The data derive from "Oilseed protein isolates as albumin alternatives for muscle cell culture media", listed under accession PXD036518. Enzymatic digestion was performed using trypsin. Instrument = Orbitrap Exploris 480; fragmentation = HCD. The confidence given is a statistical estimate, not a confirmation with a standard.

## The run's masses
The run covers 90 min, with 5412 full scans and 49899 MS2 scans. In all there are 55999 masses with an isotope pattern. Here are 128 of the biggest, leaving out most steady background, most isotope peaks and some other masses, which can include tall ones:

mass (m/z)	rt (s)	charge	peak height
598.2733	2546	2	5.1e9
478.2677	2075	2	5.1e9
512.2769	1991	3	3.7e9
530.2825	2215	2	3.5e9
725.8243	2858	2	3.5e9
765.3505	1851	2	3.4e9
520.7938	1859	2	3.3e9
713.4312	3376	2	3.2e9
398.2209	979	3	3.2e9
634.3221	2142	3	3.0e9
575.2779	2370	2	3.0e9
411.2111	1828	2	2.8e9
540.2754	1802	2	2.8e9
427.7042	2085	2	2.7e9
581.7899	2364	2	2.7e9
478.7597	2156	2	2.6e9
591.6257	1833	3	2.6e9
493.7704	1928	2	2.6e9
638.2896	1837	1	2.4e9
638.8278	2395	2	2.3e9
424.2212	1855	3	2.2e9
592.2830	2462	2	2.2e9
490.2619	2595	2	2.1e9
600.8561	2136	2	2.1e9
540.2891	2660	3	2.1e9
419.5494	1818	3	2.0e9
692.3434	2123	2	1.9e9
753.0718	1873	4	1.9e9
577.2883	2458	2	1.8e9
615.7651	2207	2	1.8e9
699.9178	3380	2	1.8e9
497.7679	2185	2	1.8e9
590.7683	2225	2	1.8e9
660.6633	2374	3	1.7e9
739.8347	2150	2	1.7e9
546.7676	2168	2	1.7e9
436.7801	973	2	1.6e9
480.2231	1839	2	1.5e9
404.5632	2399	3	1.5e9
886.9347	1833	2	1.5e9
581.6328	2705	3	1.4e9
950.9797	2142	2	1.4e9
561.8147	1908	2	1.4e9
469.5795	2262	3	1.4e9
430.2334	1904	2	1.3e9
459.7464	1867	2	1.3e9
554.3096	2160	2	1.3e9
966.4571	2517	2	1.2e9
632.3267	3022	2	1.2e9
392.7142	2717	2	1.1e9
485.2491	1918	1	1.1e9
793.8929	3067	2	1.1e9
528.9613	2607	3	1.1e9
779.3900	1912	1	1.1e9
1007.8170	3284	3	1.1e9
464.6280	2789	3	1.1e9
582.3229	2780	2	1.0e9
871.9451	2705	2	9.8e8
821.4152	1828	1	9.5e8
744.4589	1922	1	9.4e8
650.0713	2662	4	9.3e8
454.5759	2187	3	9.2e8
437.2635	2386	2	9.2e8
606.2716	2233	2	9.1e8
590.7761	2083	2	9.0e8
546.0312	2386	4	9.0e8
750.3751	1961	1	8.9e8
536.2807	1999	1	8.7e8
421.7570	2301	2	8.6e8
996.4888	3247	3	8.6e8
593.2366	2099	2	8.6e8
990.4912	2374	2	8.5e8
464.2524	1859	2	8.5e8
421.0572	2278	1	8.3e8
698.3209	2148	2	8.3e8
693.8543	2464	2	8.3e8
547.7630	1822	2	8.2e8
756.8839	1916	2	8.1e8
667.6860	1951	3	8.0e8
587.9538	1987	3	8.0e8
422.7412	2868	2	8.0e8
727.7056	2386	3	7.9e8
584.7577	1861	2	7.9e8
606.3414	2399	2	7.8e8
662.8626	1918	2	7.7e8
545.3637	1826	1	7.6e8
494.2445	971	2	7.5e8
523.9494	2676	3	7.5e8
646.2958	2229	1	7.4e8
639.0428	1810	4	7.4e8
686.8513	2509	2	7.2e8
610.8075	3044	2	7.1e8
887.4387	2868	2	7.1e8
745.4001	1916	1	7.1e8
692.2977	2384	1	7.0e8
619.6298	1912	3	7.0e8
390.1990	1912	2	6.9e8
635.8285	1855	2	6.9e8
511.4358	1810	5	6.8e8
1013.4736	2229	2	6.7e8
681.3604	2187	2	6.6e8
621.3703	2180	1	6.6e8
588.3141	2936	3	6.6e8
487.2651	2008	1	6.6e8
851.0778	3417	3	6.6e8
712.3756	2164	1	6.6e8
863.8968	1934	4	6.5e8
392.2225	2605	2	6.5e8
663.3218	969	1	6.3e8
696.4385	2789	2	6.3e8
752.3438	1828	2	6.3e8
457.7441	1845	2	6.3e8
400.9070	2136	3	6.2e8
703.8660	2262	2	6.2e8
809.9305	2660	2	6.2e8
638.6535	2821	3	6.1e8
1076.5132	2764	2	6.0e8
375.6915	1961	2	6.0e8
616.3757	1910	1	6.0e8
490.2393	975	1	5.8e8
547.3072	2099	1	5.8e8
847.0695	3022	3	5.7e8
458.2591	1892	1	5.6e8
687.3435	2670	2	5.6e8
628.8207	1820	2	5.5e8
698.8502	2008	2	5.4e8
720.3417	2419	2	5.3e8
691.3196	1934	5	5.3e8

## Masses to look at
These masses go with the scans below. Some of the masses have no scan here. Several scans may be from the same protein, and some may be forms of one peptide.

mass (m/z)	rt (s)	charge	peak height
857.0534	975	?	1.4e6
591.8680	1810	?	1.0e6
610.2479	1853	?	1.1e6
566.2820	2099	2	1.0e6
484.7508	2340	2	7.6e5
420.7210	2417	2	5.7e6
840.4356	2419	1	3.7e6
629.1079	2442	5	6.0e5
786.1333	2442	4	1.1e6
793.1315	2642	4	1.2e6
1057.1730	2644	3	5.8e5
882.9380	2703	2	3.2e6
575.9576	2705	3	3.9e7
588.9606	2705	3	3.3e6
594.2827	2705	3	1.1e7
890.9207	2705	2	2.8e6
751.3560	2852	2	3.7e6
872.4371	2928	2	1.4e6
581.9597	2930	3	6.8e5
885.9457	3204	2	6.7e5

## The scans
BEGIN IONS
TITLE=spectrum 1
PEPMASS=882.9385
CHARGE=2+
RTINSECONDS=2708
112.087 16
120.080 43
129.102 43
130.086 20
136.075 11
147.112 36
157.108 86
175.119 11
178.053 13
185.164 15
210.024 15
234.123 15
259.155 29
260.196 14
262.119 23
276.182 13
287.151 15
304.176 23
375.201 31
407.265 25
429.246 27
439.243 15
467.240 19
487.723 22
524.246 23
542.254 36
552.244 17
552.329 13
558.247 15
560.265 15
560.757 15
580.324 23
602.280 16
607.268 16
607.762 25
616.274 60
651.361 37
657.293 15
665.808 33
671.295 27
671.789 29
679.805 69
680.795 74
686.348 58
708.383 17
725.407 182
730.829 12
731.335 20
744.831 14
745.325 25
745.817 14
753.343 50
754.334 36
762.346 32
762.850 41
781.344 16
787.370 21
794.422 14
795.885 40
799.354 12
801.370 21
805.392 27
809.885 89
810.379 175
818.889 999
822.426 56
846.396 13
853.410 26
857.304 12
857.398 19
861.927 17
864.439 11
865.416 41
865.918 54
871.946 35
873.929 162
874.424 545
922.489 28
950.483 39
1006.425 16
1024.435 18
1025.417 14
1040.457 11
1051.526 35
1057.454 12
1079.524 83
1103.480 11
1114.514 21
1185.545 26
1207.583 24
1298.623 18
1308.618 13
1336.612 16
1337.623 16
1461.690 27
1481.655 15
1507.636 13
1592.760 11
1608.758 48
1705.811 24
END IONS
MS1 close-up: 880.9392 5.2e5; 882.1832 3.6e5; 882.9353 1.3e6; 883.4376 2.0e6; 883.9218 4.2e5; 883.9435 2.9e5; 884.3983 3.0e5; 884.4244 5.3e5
Suggested sequence: RFYLAGNQEQEFLK + a sodium ion in place of a proton (+21.982 Da) (site open) (0.90)
Source protein: Glycinin G1 (GY1, P04776) (or a close relative)
Ion assignments:
imm(R-NH3) 112.09
imm(F) 120.08
y_1-H2O 129.10
y_1-NH3 130.09
imm(Y) 136.08
y_1 147.11
y_2 260.20
a_2 276.18
b_2-NH3 287.15
b_2 304.18
y_3 407.27
a_3 439.24
b_3 467.24
a_4 552.33
b_4 580.32
b_5 651.36
b_11-NH3++ 671.30
b_11++ 679.81
y_5 686.35
b_6 708.38
b_12-NH3++ 744.83
b_12++ 753.34
y_13-H2O++ 795.89
b_13-NH3++ 801.37
b_7-NH3 805.39
b_13++ 809.89
b_7 822.43
prec-H2O++ 873.93
prec-NH3++ 874.42
a_8 922.49
b_8 950.48
y_8-NH3 1040.46
a_9 1051.53
b_9 1079.52
y_9 1114.51
y_10 1185.55
b_10 1207.58
y_11 1298.62
y_12 1461.69
y_13 1608.76

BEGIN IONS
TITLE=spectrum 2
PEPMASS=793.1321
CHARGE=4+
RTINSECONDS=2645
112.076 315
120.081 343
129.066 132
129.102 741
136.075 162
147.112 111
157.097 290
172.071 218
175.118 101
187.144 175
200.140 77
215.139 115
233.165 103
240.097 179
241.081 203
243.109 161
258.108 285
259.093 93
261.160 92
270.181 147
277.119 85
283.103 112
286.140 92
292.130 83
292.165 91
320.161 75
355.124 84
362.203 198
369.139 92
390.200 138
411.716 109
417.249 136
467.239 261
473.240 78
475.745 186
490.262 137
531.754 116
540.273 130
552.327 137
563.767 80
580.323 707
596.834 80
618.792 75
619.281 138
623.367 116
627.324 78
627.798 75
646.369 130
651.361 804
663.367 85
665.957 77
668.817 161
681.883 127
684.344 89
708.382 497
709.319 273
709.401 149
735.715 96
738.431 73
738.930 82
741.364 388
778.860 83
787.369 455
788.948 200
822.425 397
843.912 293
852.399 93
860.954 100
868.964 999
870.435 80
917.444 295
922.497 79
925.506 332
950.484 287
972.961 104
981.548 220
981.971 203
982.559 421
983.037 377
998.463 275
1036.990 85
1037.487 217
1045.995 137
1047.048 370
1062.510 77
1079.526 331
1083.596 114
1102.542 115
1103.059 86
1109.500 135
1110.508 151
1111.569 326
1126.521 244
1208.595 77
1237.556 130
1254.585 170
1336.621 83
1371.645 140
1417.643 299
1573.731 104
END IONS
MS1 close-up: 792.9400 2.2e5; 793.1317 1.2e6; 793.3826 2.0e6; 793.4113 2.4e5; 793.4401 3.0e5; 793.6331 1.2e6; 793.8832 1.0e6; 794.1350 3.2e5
Relative to scan 1, this peptide measures about 1404.64 Da heavier. Shared peaks include scan 1's b_3, b_4, b_5, b_6, b_7, b_8, b_9 and y_1.
Suggested sequence: RFYLAGNQEQEFLK(+27.99)YQQEQGGHQSQK (0.90)
Source protein: Glycinin G1 (GY1, P04776)
Ion assignments:
imm(F) 120.08
int AG 129.07
y_1-H2O 129.10
imm(Y) 136.08
y_1 147.11
int GN 172.07
int FL-CO 233.17
int QE-H2O 240.10
int NQ 243.11
int QE 258.11
int FL 261.16
int LK(+27.99) 270.18
int EF 277.12
int YQ 292.13
int K(+27.99)Y-CO 292.17
int K(+27.99)Y 320.16
y_3 362.20
int EFL 390.20
b_7++ 411.72
int FLK(+27.99) 417.25
b_3 467.24
y_4-NH3 473.24
b_8++ 475.75
y_4 490.26
b_9-NH3++ 531.75
a_4 552.33
y_10++ 563.77
b_4 580.32
y_11-H2O++ 618.79
y_11-NH3++ 619.28
a_5 623.37
y_5 627.32
y_11++ 627.80
b_5 651.36
b_11++ 668.82
y_6 684.34
b_6 708.38
y_12++ 709.32
y_7 741.36
y_13-NH3++ 778.86
y_13++ 787.37
b_7 822.43
y_14++ 843.91
y_8-NH3 852.40
y_15++ 917.44
b_8 950.48
y_16-H2O++ 972.96
y_16++ 981.97
y_9 998.46
y_17-H2O++ 1036.99
y_17-NH3++ 1037.49
y_17++ 1046.00
b_9 1079.53
y_10-NH3 1109.50
y_18++ 1110.51
y_10 1126.52
y_11-NH3 1237.56
y_11 1254.59
b_11 1336.62
y_12 1417.64
y_13 1573.73

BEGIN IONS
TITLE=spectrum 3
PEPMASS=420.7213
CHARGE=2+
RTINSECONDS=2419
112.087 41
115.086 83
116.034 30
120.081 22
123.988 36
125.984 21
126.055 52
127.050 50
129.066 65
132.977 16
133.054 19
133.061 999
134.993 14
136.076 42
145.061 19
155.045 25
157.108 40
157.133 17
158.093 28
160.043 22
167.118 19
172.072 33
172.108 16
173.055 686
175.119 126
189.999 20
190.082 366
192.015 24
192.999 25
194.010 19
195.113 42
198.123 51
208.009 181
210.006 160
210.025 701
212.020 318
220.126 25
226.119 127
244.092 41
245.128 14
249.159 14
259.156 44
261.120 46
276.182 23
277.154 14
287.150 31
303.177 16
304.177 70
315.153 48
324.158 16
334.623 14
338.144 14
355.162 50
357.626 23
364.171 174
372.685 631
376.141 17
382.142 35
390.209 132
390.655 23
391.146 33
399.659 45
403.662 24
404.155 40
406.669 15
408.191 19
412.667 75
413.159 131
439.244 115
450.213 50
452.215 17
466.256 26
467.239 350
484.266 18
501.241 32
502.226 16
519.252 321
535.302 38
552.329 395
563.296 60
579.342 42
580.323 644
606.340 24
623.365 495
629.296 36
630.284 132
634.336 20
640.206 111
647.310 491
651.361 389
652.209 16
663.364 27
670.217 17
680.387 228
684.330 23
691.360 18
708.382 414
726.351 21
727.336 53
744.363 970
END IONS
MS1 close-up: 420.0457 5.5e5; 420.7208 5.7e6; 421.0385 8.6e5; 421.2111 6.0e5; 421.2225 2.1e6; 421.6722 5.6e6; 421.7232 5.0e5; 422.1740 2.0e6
Compared with scan 1, this peptide measures about 924.43 Da lighter. Shared peaks include that scan's b_2, b_3, b_4, b_5 and b_6. Moved by the same mass: scan 1's y_9 to 190.08 (y_2 here), y_13 to 684.33 (y_6 here).
Suggested sequence: RFYLAGN (0.99)
Source protein: Glycinin G1 (GY1, P04776) (or a close relative)
Ion assignments:
imm(R-NH3) 112.09
y_1-NH3 116.03
imm(F) 120.08
y_1 133.06
imm(Y) 136.08
y_2-H2O 172.07
y_2-NH3 173.06
y_2 190.08
y_3-NH3 244.09
y_3 261.12
a_2 276.18
b_2-NH3 287.15
b_2 304.18
a_3 439.24
b_3-NH3 450.21
b_3 467.24
a_4 552.33
b_4-NH3 563.30
b_4 580.32
a_5 623.37
b_5-NH3 634.34
b_5 651.36
a_6 680.39
y_6 684.33
b_6-NH3 691.36
b_6 708.38

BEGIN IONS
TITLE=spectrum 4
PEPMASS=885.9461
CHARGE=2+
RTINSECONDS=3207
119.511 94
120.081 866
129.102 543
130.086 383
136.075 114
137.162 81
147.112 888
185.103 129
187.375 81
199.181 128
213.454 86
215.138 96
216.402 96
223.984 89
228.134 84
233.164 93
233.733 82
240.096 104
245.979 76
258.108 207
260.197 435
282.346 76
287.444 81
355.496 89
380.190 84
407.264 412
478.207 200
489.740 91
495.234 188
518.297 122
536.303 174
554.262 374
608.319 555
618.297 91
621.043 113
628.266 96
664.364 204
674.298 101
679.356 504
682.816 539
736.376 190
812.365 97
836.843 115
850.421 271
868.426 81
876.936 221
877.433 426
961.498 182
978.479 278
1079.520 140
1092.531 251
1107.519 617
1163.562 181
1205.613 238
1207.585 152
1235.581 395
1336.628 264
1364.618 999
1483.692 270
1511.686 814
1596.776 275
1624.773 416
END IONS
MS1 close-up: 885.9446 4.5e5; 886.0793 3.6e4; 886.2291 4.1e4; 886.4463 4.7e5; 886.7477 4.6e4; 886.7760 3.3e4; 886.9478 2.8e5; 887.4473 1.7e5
Against scan 1, the neutral mass is about 6.02 Da heavier. The peaks in common include that scan's y_1, y_2 and y_3. Moved by the same mass, divided by the ion's charge: that scan's b_11++ to 682.82.
Suggested sequence: (+27.99)-RFYLAGNQEQEFLK (0.85); something unlisted (0.15)
Source protein: Glycinin G1 (GY1, P04776) (or a close relative)
Ion assignments:
imm(F) 120.08
y_1-H2O 129.10
y_1-NH3 130.09
imm(Y) 136.08
y_1 147.11
b_1 185.10
int QE-H2O 240.10
int QE 258.11
y_2 260.20
y_3 407.26
b_3-NH3 478.21
b_8++ 489.74
b_3 495.23
y_4-H2O 518.30
y_4 536.30
b_9++ 554.26
b_4 608.32
b_10++ 618.30
y_5 664.36
b_11-NH3++ 674.30
b_5 679.36
b_11++ 682.82
b_6 736.38
b_7 850.42
prec-H2O++ 876.94
prec-NH3++ 877.43
b_8 978.48
a_9 1079.52
y_9 1092.53
b_9 1107.52
y_10 1163.56
a_10 1207.59
b_10 1235.58
a_11 1336.63
b_11 1364.62
a_12 1483.69
b_12 1511.69
a_13 1596.78
b_13 1624.77

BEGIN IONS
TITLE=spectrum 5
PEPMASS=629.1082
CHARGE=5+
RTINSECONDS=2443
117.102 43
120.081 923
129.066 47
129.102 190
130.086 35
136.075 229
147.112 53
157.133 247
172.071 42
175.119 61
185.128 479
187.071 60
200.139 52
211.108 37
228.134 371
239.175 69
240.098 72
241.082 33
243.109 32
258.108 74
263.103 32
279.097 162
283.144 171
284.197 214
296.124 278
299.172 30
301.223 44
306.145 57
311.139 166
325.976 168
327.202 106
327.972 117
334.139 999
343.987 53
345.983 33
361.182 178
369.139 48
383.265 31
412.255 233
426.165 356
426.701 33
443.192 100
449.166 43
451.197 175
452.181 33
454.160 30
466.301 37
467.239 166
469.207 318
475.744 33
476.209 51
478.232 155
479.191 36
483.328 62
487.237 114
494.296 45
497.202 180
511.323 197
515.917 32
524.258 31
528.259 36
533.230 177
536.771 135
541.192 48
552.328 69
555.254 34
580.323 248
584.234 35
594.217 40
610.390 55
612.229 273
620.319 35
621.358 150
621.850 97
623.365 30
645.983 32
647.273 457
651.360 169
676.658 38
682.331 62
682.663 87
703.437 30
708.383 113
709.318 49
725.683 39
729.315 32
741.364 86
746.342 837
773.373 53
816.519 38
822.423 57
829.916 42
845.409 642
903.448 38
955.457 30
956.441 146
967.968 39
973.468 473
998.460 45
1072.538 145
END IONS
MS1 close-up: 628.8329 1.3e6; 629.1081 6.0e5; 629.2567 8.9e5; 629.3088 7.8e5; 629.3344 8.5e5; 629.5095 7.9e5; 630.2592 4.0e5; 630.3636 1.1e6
Compared with scan 2, the neutral mass is about 27.99 Da lighter. Shared peaks include that scan's b_5, b_6, b_7, b_8++, y_1, y_7, y_9 and y_12++. Moved by the same mass, divided by the ion's charge: scan 2's y_13++ to 773.37, y_14++ to 829.92, y_15++ to 903.45, y_16++ to 967.97.
Suggested sequence: RFYLAGNQEQEFLKYQQEQGGHQSQK (0.99)
Source protein: Glycinin G1 (GY1, P04776)
Ion assignments:
imm(F) 120.08
y_1-H2O 129.10
y_1-NH3 130.09
imm(Y) 136.08
y_1 147.11
int AGN 243.11
y_8-NH3++ 426.70
b_3 467.24
b_8++ 475.74
y_13+++ 515.92
a_4 552.33
y_10-NH3++ 555.25
b_4 580.32
a_5 623.37
b_5 651.36
b_6 708.38
y_12++ 709.32
y_7 741.36
y_13++ 773.37
b_7 822.42
y_14++ 829.92
y_15++ 903.45
y_16++ 967.97
y_9 998.46
b_17++ 1072.54

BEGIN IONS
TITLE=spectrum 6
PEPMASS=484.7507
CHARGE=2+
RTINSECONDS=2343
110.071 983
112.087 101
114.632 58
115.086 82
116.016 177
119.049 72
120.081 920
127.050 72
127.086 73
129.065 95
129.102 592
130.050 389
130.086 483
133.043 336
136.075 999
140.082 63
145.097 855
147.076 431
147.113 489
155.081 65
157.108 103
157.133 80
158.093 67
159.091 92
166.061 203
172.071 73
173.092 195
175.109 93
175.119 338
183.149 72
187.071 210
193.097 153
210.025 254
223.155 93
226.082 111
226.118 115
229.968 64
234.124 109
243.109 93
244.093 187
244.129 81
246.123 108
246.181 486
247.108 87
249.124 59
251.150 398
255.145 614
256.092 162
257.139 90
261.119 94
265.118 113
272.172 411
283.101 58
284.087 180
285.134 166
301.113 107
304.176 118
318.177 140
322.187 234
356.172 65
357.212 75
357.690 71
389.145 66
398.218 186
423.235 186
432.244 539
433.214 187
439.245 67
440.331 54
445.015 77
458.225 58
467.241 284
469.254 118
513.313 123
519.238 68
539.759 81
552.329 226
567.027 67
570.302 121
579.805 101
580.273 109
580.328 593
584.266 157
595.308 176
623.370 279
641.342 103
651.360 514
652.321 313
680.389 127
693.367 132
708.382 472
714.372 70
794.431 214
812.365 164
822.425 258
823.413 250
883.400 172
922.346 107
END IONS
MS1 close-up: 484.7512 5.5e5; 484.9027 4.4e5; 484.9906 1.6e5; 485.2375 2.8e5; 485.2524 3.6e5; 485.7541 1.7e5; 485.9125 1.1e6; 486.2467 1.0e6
Relative to scan 3, the neutral mass is about 128.06 Da heavier. The peaks in common include that scan's b_2, b_3, b_4, b_5 and b_6. Moved by the same mass: that scan's y_1 to 261.12 (y_2 here).
Suggested sequence: RFYLAGNQ (0.99)
Source protein: Glycinin G1 (GY1, P04776) (or a close relative)
Ion assignments:
imm(R-NH3) 112.09
imm(F) 120.08
y_1-H2O 129.07
y_1-NH3 130.05
imm(Y) 136.08
y_1 147.08
y_2-H2O 243.11
y_2-NH3 244.09
y_2 261.12
y_3-NH3 301.11
b_2 304.18
a_3 439.25
b_3 467.24
a_4 552.33
b_4 580.33
a_5 623.37
b_5 651.36
a_6 680.39
b_6 708.38
a_7 794.43
b_7 822.43

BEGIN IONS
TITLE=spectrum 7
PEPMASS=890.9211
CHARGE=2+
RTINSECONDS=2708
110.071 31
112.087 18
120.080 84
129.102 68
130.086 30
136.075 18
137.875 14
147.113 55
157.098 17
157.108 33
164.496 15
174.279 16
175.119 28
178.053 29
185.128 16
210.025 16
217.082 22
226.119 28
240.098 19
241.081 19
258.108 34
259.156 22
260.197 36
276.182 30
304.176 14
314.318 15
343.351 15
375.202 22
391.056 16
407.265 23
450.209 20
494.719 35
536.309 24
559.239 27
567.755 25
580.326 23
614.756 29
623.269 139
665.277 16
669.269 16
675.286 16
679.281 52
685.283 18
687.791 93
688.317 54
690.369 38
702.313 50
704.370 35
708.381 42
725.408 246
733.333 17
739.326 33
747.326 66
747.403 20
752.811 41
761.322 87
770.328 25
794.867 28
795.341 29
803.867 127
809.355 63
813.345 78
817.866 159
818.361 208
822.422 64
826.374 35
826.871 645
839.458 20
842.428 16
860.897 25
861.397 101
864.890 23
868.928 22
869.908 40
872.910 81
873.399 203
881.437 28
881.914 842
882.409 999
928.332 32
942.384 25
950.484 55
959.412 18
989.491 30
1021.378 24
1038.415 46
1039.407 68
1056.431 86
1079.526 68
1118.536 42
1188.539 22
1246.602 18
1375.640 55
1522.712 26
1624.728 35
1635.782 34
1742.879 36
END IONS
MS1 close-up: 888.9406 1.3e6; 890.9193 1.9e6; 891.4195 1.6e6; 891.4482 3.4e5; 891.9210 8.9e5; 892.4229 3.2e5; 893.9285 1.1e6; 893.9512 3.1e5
Suggested sequence: not identified

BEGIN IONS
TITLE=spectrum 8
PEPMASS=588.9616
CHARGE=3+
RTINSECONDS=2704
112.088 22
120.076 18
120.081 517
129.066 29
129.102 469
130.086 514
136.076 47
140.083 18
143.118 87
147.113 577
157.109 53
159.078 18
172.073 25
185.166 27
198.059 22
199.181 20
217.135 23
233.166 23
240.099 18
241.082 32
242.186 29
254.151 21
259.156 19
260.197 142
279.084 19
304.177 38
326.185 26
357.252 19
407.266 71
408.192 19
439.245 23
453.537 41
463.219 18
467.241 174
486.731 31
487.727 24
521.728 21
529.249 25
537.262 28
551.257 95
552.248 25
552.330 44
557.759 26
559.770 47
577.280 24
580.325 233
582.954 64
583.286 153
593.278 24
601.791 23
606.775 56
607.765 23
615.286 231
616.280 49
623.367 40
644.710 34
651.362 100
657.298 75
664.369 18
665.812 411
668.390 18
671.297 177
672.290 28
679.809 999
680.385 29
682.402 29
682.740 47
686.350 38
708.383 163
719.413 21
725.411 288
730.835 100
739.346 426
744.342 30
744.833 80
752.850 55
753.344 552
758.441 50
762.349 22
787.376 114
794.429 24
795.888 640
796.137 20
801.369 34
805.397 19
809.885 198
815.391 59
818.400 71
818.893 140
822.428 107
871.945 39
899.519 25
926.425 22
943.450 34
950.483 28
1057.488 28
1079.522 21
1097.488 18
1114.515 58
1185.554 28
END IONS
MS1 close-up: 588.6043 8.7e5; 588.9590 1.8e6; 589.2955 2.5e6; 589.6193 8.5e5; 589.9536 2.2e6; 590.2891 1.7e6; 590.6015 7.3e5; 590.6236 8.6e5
The same neutral mass as scan 1, at another charge and at about the same time. A modification may sit on another residue here, which would move the fragments between the two sites. The peaks in common include scan 1's b_11++, b_12++, b_13++, y_1, y_2, y_3, y_9 and y_10.
Suggested sequence: RFYLAGNQEQEFLK and a sodium ion in place of a proton (+21.982 Da), position not fixed by the fragments (0.90)
Source protein: Glycinin G1 (GY1, P04776) (or a close relative)
Ion assignments:
imm(R-NH3) 112.09
imm(F) 120.08
int AG 129.07
y_1-H2O 129.10
y_1-NH3 130.09
imm(Y) 136.08
y_1 147.11
int GN 172.07
y_2-H2O 242.19
y_2 260.20
b_2 304.18
b_5++ 326.19
y_3 407.27
a_3 439.25
y_7-H2O++ 463.22
b_3 467.24
y_8++ 529.25
b_9++ 551.26
a_4 552.33
y_9++ 557.76
b_4 580.33
prec-H2O+++ 582.95
prec-NH3+++ 583.29
y_10++ 593.28
b_10-NH3++ 606.78
b_10++ 615.29
a_5 623.37
b_5 651.36
y_5 664.37
b_11-NH3++ 671.30
b_11++ 679.81
a_6 680.39
b_6 708.38
b_12-H2O++ 744.34
b_12-NH3++ 744.83
b_12++ 753.34
a_7 794.43
y_13-H2O++ 795.89
b_13-NH3++ 801.37
b_7-NH3 805.40
b_13++ 809.89
y_6 815.39
b_7 822.43
y_7-NH3 926.43
y_7 943.45
b_8 950.48
y_8 1057.49
y_9-NH3 1097.49
y_9 1114.52
y_10 1185.55

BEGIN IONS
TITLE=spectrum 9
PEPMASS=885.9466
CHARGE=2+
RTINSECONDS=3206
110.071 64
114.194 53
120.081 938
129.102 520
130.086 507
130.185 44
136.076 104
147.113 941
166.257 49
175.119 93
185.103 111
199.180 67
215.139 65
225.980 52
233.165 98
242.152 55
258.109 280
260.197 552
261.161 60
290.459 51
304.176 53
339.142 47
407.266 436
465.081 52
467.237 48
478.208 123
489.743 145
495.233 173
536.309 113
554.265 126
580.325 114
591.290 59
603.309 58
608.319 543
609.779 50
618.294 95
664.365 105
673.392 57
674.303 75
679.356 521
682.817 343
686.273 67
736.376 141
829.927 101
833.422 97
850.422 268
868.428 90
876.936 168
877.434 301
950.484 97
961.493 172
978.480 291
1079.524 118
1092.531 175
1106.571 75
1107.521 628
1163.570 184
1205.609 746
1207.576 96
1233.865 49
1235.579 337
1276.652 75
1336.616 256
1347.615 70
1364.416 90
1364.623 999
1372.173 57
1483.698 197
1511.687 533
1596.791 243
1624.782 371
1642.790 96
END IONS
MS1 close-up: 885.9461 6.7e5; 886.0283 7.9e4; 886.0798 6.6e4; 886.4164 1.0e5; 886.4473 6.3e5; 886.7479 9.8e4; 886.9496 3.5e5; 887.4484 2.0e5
Same precursor as scan 4 and at about the same time. The peaks in common include that scan's b_13, y_1, y_2, y_3, y_4, y_5, y_9 and y_10.
Suggested sequence: (+27.99)-RFYLAGNQEQEFLK (0.75); something unlisted (0.25)
Source protein: Glycinin G1 (GY1, P04776) (or a close relative), if the peptide is right
Ion assignments:
imm(F) 120.08
y_1-H2O 129.10
y_1-NH3 130.09
imm(Y) 136.08
y_1 147.11
b_1 185.10
int FL-CO 233.17
int QE 258.11
y_2 260.20
int FL 261.16
a_2 304.18
y_3 407.27
a_3 467.24
b_3-NH3 478.21
b_8++ 489.74
b_3 495.23
y_4 536.31
b_9++ 554.27
a_4 580.33
b_4-NH3 591.29
b_4 608.32
b_10-NH3++ 609.78
b_10++ 618.29
y_5 664.37
b_11-NH3++ 674.30
b_5 679.36
b_11++ 682.82
b_6 736.38
b_7 850.42
prec-H2O++ 876.94
prec-NH3++ 877.43
a_8 950.48
b_8 978.48
a_9 1079.52
y_9 1092.53
b_9 1107.52
y_10 1163.57
b_10 1235.58
y_11 1276.65
b_11 1364.62
a_12 1483.70
b_12 1511.69
a_13 1596.79
b_13 1624.78

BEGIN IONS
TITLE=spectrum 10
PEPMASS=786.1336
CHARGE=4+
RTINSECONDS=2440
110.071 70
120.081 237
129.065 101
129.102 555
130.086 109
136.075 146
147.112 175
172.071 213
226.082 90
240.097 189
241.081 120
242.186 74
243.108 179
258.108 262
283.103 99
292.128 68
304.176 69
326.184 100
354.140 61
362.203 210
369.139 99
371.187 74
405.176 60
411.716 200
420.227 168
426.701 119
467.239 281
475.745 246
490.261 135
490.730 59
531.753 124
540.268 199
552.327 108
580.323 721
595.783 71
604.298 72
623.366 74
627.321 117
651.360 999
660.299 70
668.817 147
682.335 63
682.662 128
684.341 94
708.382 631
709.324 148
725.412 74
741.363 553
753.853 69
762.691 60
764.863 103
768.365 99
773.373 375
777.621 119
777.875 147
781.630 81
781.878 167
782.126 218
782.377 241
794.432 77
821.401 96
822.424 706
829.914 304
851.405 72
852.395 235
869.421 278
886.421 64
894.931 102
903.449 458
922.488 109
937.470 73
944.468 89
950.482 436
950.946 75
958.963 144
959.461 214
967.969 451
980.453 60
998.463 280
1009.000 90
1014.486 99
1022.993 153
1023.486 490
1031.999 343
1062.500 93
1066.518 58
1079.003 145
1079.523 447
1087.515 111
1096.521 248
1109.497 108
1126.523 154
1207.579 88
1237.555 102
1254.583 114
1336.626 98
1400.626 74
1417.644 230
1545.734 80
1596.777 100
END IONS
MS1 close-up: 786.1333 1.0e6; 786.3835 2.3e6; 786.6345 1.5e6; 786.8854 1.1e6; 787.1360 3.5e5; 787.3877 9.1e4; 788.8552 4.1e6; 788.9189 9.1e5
Same neutral mass as scan 5, at another charge and at about the same time. Recurring here: scan 5's y_1, y_7, y_9, y_12++, y_13++, y_14++, y_15++ and y_16++.
Suggested sequence: RFYLAGNQEQEFLKYQQEQGGHQSQK (0.99)
Source protein: Glycinin G1 (GY1, P04776)
Ion assignments:
imm(H) 110.07
imm(F) 120.08
int AG 129.07
y_1-H2O 129.10
y_1-NH3 130.09
imm(Y) 136.08
y_1 147.11
int GN 172.07
int QE-H2O 240.10
int LK 242.19
int NQ 243.11
int QE 258.11
int YQ 292.13
b_2 304.18
b_5++ 326.18
y_3 362.20
y_7++ 371.19
int QEF 405.18
b_7++ 411.72
y_8-NH3++ 426.70
b_3 467.24
b_8++ 475.75
y_4 490.26
y_9-H2O++ 490.73
b_9-NH3++ 531.75
b_9++ 540.27
a_4 552.33
b_4 580.32
b_10-NH3++ 595.78
b_10++ 604.30
a_5 623.37
y_5 627.32
b_5 651.36
b_11-NH3++ 660.30
b_11++ 668.82
y_6 684.34
b_6 708.38
y_12++ 709.32
y_7 741.36
y_13-NH3++ 764.86
y_13++ 773.37
prec-H2O++++ 781.63
prec-NH3++++ 781.88
prec-NH3++++ isotope 782.13
prec-NH3++++ 2nd isotope 782.38
a_7 794.43
y_14-NH3++ 821.40
b_7 822.42
y_14++ 829.91
y_8-H2O 851.41
y_8-NH3 852.40
y_8 869.42
y_15-NH3++ 894.93
y_15++ 903.45
a_8 922.49
b_15++ 944.47
b_8 950.48
y_16-H2O++ 958.96
y_16-NH3++ 959.46
y_16++ 967.97
y_9-H2O 980.45
y_9 998.46
y_17-H2O++ 1022.99
y_17-NH3++ 1023.49
y_17++ 1032.00
b_9-NH3 1062.50
b_9 1079.52
y_18-H2O++ 1087.52
y_18++ 1096.52
y_10-NH3 1109.50
y_10 1126.52
b_10 1207.58
y_11-NH3 1237.56
y_11 1254.58
b_11 1336.63
y_12-NH3 1400.63
y_12 1417.64
y_13 1545.73
b_13 1596.78

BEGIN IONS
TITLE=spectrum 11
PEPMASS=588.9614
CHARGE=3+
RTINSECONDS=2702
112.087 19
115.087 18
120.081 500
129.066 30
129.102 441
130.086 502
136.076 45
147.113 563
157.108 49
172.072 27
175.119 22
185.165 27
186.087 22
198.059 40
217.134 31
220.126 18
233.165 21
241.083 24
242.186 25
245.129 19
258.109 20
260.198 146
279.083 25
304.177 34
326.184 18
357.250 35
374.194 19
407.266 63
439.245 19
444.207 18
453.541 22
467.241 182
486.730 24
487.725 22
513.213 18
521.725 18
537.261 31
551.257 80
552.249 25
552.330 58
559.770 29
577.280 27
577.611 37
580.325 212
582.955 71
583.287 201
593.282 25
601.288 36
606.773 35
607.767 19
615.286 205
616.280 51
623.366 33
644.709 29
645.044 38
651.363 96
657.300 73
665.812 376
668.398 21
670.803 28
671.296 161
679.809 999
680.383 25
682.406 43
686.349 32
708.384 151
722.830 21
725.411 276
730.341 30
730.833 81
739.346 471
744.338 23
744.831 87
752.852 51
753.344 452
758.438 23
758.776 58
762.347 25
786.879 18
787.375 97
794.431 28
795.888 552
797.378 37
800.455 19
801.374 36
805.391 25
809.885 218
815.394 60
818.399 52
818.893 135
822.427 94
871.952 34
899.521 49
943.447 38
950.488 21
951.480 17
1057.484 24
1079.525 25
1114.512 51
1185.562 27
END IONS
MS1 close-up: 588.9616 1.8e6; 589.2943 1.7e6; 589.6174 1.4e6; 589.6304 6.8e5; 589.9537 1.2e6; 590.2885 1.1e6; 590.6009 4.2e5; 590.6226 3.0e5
The same neutral mass as scan 1, in a different charge state and at about the same time. A modification may sit on another residue here, which would move the fragments between the two sites. The peaks in common include scan 1's b_11++, b_12++, b_13++, y_1, y_2, y_3, y_9 and y_10.
Suggested sequence: RFYLAGNQEQEFLK, carrying a sodium ion in place of a proton (+21.982 Da) at an undetermined site (0.90)
Source protein: Glycinin G1 (GY1, P04776) (or a close relative)
Ion assignments:
imm(R-NH3) 112.09
imm(F) 120.08
int AG 129.07
y_1-H2O 129.10
y_1-NH3 130.09
imm(Y) 136.08
y_1 147.11
int GN 172.07
y_2-H2O 242.19
int QE 258.11
y_2 260.20
b_2 304.18
b_5++ 326.18
y_3 407.27
a_3 439.25
b_3 467.24
b_9++ 551.26
a_4 552.33
b_4 580.33
prec-H2O+++ 582.96
prec-NH3+++ 583.29
y_10++ 593.28
b_10-NH3++ 606.77
b_10++ 615.29
a_5 623.37
b_5 651.36
b_11-H2O++ 670.80
b_11-NH3++ 671.30
b_11++ 679.81
b_6 708.38
b_12-H2O++ 744.34
b_12-NH3++ 744.83
b_12++ 753.34
a_7 794.43
y_13-H2O++ 795.89
y_6-H2O 797.38
b_13-NH3++ 801.37
b_13++ 809.89
y_6 815.39
b_7 822.43
y_7 943.45
b_8 950.49
y_9 1114.51
y_10 1185.56

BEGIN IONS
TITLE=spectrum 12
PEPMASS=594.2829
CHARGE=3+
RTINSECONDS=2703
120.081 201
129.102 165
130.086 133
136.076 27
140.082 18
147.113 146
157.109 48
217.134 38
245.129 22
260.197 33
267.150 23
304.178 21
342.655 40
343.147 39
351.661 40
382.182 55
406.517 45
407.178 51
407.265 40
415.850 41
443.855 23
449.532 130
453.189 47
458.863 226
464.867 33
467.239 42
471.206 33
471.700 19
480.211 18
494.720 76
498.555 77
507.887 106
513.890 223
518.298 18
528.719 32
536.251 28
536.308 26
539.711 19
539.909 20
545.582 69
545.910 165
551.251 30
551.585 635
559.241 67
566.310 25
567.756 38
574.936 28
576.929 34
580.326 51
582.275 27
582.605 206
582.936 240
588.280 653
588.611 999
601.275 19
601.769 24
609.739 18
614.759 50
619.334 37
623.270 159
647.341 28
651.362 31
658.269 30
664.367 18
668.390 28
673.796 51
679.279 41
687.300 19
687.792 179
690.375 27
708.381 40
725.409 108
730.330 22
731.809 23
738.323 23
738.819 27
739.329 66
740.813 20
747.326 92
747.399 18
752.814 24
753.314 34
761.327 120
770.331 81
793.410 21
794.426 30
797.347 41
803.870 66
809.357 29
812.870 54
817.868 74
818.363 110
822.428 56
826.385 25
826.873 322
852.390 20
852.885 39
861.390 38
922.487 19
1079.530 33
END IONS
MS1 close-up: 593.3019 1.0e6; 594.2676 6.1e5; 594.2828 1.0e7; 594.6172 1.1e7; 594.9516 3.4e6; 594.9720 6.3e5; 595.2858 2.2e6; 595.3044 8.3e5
Suggested sequence: unidentified

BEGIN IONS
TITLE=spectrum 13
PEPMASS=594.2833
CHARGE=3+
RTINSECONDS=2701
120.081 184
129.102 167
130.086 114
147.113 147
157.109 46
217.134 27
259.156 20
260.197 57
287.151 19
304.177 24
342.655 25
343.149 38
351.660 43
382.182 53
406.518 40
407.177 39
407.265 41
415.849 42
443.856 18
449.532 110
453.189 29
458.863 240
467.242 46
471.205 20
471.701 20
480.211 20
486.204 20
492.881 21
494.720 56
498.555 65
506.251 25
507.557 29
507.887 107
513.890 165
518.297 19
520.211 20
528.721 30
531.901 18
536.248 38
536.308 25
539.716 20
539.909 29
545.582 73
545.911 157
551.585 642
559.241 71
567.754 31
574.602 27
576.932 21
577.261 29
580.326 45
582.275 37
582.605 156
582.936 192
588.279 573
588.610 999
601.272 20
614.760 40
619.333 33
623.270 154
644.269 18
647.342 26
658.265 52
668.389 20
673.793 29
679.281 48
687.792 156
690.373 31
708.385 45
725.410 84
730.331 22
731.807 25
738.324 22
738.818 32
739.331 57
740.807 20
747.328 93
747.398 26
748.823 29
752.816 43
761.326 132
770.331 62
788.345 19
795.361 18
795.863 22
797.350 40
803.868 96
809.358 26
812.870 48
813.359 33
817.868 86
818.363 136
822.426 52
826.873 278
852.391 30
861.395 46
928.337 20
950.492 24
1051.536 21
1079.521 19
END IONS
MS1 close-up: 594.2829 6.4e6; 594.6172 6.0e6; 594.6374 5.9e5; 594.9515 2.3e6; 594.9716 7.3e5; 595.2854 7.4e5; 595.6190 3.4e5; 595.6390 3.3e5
Relative to scan 4, the neutral mass is about 9.95 Da heavier. The peaks in common include that scan's y_1, y_2, y_3 and y_4. Shifted by that mass, divided by the ion's charge: that scan's b_9++ to 559.24, b_10++ to 623.27, b_11++ to 687.79.
Suggested sequence: RFYLAGNQEQEFLK and a potassium ion in place of a proton (+37.956 Da), position not fixed by the fragments (0.90)
Source protein: Glycinin G1 (GY1, P04776) (or a close relative)
Ion assignments:
imm(F) 120.08
y_1-H2O 129.10
y_1-NH3 130.09
y_1 147.11
y_2 260.20
b_2-NH3 287.15
b_2 304.18
y_6-H2O++ 407.18
y_3 407.27
b_3 467.24
y_7-H2O++ 471.21
y_7-NH3++ 471.70
y_7++ 480.21
y_4-H2O 518.30
y_8-NH3++ 528.72
y_4 536.31
b_9++ 559.24
b_4 580.33
prec-H2O+++ 588.28
prec-NH3+++ 588.61
y_10++ 601.27
b_10-NH3++ 614.76
b_10++ 623.27
y_5-NH3 647.34
b_11-NH3++ 679.28
b_11++ 687.79
b_6-H2O 690.37
b_6 708.39
y_12-H2O++ 730.33
y_12++ 739.33
b_12-NH3++ 752.82
b_12++ 761.33
y_13-H2O++ 803.87
b_13-NH3++ 809.36
y_13++ 812.87
y_6-H2O 813.36
b_13++ 817.87
b_13++ isotope 818.36
b_7 822.43
b_8 950.49

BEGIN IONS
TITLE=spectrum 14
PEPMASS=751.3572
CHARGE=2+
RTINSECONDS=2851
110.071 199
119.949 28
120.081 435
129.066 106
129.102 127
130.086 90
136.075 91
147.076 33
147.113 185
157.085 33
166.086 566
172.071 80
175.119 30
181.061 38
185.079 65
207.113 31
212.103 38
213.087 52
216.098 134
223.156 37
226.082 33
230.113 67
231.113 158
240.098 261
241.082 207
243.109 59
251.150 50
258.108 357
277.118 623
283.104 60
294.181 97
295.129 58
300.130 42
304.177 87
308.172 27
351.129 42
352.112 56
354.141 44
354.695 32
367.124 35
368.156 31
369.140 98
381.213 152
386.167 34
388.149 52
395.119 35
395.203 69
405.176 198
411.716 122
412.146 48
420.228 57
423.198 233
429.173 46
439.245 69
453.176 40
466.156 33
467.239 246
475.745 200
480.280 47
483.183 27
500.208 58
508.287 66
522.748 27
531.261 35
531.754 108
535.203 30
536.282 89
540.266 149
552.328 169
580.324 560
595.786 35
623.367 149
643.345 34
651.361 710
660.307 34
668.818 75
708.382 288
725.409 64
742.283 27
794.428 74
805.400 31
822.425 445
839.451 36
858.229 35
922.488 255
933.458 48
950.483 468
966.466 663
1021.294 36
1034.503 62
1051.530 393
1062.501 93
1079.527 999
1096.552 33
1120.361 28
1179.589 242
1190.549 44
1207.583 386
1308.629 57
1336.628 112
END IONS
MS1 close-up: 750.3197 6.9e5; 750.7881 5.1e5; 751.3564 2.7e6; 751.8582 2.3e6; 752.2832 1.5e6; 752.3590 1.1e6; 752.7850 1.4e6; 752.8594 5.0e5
Against scan 6, this peptide measures about 533.21 Da heavier. Shared peaks include that scan's b_2, b_3, b_4, b_5, b_6 and b_7.
Suggested sequence: RFYLAGNQEQEF (0.99)
Source protein: Glycinin G1 (GY1, P04776) (or a close relative)
Ion assignments:
imm(F) 120.08
int AG 129.07
imm(Y) 136.08
y_1 166.09
int GN 172.07
int QE-CO 230.11
int QE-H2O 240.10
int NQ 243.11
int QE 258.11
y_2-H2O 277.12
y_2 295.13
int GNQ 300.13
b_2 304.18
b_6++ 354.70
int QEQ-H2O 368.16
int QEQ 386.17
y_3-H2O 405.18
b_7++ 411.72
int GNQE 429.17
a_3 439.25
b_3 467.24
b_8++ 475.75
int NQEQ 500.21
b_9-H2O++ 531.26
b_9-NH3++ 531.75
y_4-NH3 535.20
b_9++ 540.27
a_4 552.33
b_4 580.32
b_10-NH3++ 595.79
a_5 623.37
b_5 651.36
b_11-NH3++ 660.31
b_11++ 668.82
b_6 708.38
a_7 794.43
b_7-NH3 805.40
b_7 822.43
a_8 922.49
b_8-NH3 933.46
b_8 950.48
a_9 1051.53
b_9-NH3 1062.50
b_9 1079.53
a_10 1179.59
b_10-NH3 1190.55
b_10 1207.58
a_11 1308.63
b_11 1336.63

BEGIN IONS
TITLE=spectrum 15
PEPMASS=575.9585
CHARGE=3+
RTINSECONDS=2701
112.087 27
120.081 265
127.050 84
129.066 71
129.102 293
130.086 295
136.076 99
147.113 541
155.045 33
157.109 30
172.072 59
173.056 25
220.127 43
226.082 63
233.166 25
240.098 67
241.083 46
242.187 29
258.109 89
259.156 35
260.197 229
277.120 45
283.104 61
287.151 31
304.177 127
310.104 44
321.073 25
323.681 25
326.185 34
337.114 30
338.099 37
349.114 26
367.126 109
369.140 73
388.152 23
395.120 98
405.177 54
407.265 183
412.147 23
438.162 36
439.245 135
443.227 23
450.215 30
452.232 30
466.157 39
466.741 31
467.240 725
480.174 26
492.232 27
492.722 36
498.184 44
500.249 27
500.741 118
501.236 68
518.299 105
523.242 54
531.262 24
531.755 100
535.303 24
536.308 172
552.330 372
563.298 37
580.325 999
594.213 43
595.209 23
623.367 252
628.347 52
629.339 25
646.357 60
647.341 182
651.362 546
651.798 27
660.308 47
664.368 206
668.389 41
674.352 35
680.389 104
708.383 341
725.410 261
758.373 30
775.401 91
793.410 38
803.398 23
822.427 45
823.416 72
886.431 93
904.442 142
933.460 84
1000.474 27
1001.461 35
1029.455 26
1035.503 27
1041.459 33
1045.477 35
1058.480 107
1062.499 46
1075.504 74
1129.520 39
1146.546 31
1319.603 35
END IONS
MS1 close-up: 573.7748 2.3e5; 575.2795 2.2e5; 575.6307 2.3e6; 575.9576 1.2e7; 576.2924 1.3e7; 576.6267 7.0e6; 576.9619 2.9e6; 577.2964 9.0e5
Against scan 11, this peptide measures about 39.01 Da lighter. Shared peaks include that scan's b_4, b_5, b_5++, b_6, b_7, y_1, y_2 and y_3. Moved by the same mass, divided by the ion's charge: that scan's b_9++ to 531.76, b_11++ to 660.31, y_7 to 904.44, y_9 to 1075.50, y_10 to 1146.55.
Suggested sequence: RFYLAGNQ(-17.03)EQEFLK (0.90)
Source protein: Glycinin G1 (GY1, P04776) (or a close relative)
Ion assignments:
imm(R-NH3) 112.09
imm(F) 120.08
int AG 129.07
y_1-H2O 129.10
y_1-NH3 130.09
imm(Y) 136.08
y_1 147.11
int GN 172.07
int NQ(-17.03) 226.08
int EQ-H2O 240.10
int Q(-17.03)E 241.08
y_2-H2O 242.19
int EQ 258.11
y_2 260.20
int EF 277.12
int GNQ(-17.03) 283.10
b_2-NH3 287.15
b_2 304.18
y_5-H2O++ 323.68
b_5++ 326.19
int Q(-17.03)EQ 369.14
int QEF 405.18
y_3 407.27
int GNQ(-17.03)E 412.15
a_3 439.25
b_3-NH3 450.22
b_3 467.24
int Q(-17.03)EQE 498.18
y_8-H2O++ 500.74
y_8-NH3++ 501.24
y_4-H2O 518.30
b_9-NH3++ 523.24
b_9++ 531.76
y_4 536.31
a_4 552.33
b_4-NH3 563.30
b_4 580.33
a_5 623.37
y_5-H2O 646.36
y_5-NH3 647.34
b_5 651.36
b_11-NH3++ 651.80
b_11++ 660.31
y_5 664.37
a_6 680.39
b_6 708.38
y_6-H2O 775.40
y_6 793.41
b_7 822.43
y_7-H2O 886.43
y_7 904.44
b_8 933.46
y_8-H2O 1000.47
y_8-NH3 1001.46
b_9-NH3 1045.48
y_9-NH3 1058.48
b_9 1062.50
y_9 1075.50
y_10-NH3 1129.52
y_10 1146.55
b_11 1319.60

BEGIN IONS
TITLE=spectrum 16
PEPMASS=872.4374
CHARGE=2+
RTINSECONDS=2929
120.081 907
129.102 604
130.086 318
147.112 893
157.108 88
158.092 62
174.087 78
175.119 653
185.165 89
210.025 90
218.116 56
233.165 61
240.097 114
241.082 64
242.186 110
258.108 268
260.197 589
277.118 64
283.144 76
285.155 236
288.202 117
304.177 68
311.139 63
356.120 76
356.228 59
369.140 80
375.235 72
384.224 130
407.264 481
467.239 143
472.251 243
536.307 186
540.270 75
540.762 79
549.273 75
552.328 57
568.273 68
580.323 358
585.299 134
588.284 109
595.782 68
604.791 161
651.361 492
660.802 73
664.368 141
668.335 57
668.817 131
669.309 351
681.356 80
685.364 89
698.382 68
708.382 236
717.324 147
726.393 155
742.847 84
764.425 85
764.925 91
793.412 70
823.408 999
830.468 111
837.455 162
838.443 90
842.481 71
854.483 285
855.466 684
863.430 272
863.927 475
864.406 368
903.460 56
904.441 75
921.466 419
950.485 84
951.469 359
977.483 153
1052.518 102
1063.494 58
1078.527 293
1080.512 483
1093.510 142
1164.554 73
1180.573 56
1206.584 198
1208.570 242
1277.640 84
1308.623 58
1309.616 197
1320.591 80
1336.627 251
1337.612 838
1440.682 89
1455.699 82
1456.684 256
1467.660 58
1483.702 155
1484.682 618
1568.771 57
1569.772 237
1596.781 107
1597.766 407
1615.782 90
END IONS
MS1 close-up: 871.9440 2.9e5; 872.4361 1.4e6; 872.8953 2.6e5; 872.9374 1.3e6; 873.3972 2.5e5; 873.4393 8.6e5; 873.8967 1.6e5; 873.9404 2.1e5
Against scan 15, this peptide measures about 18.01 Da heavier. Recurring here: scan 15's b_5, b_6, y_1, y_2, y_3, y_4, y_5 and y_6. Shifted by that mass, divided by the ion's charge: that scan's b_8 to 951.47, b_9 to 1080.51, b_9++ to 540.76, b_11 to 1337.61, b_11++ to 669.31.
Suggested sequence: RFYLAGN(+0.98)QEQEFLK (0.99)
Source protein: Glycinin G1 (GY1, P04776) (or a close relative)
Ion assignments:
imm(F) 120.08
y_1-H2O 129.10
y_1-NH3 130.09
y_1 147.11
int QE-H2O 240.10
y_2-H2O 242.19
int QE 258.11
y_2 260.20
int EF 277.12
int FY-CO 283.14
b_2 304.18
int FY 311.14
y_3 407.26
b_3 467.24
y_4 536.31
b_9++ 540.76
a_4 552.33
b_4 580.32
b_10-H2O++ 595.78
b_10++ 604.79
b_5 651.36
b_11-NH3++ 660.80
y_5 664.37
b_11++ 669.31
b_6 708.38
b_12++ 742.85
y_6 793.41
b_7 823.41
prec-H2O++ 863.43
prec-NH3++ 863.93
y_7-H2O 903.46
y_7-NH3 904.44
y_7 921.47
b_8 951.47
a_9 1052.52
b_9-NH3 1063.49
b_9 1080.51
y_9 1093.51
y_10 1164.55
a_10 1180.57
b_10 1208.57
y_11 1277.64
a_11 1309.62
b_11-NH3 1320.59
b_11 1337.61
a_12 1456.68
b_12-NH3 1467.66
b_12 1484.68
y_13-H2O 1569.77
b_13 1597.77

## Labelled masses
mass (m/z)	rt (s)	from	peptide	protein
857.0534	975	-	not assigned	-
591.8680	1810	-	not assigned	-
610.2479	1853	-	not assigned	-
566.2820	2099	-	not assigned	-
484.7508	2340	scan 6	RFYLAGNQ	GY1 (or a close relative)
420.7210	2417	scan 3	RFYLAGN	GY1 (or a close relative)
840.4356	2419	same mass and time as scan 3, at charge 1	RFYLAGN	GY1 (or a close relative)
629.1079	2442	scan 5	RFYLAGNQEQEFLKYQQEQGGHQSQK	GY1
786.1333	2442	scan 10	RFYLAGNQEQEFLKYQQEQGGHQSQK	GY1
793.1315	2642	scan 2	RFYLAGNQEQEFLK(+27.99)YQQEQGGHQSQK	GY1
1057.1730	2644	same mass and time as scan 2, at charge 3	RFYLAGNQEQEFLK(+27.99)YQQEQGGHQSQK	GY1
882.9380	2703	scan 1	RFYLAGNQEQEFLK and a sodium ion in place of a proton (+21.982 Da), position not fixed by the fragments	GY1 (or a close relative)
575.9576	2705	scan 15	RFYLAGNQ(-17.03)EQEFLK	GY1 (or a close relative)
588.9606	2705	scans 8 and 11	RFYLAGNQEQEFLK + a sodium ion in place of a proton (+21.982 Da) (site open)	GY1 (or a close relative)
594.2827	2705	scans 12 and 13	RFYLAGNQEQEFLK plus a potassium ion in place of a proton (+37.956 Da), site not determined	GY1 (or a close relative)
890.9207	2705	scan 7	not assigned	-
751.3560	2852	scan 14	RFYLAGNQEQEF	GY1 (or a close relative)
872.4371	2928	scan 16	RFYLAGN(+0.98)QEQEFLK	GY1 (or a close relative)
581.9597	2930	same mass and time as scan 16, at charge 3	RFYLAGN(+0.98)QEQEFLK	GY1 (or a close relative)
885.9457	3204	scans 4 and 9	(+27.99)-RFYLAGNQEQEFLK	GY1 (or a close relative)

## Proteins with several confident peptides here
- Scans 1, 2, 3, 4, 5, 6, 8, 10, 11, 13, 14, 15 and 16: 5 peptides of Glycinin G1 (GY1, P04776). These scans cover residues 181-206 of its 495 residues. 4 of the peptides could also come from a close relative. Scan 9 may belong here too.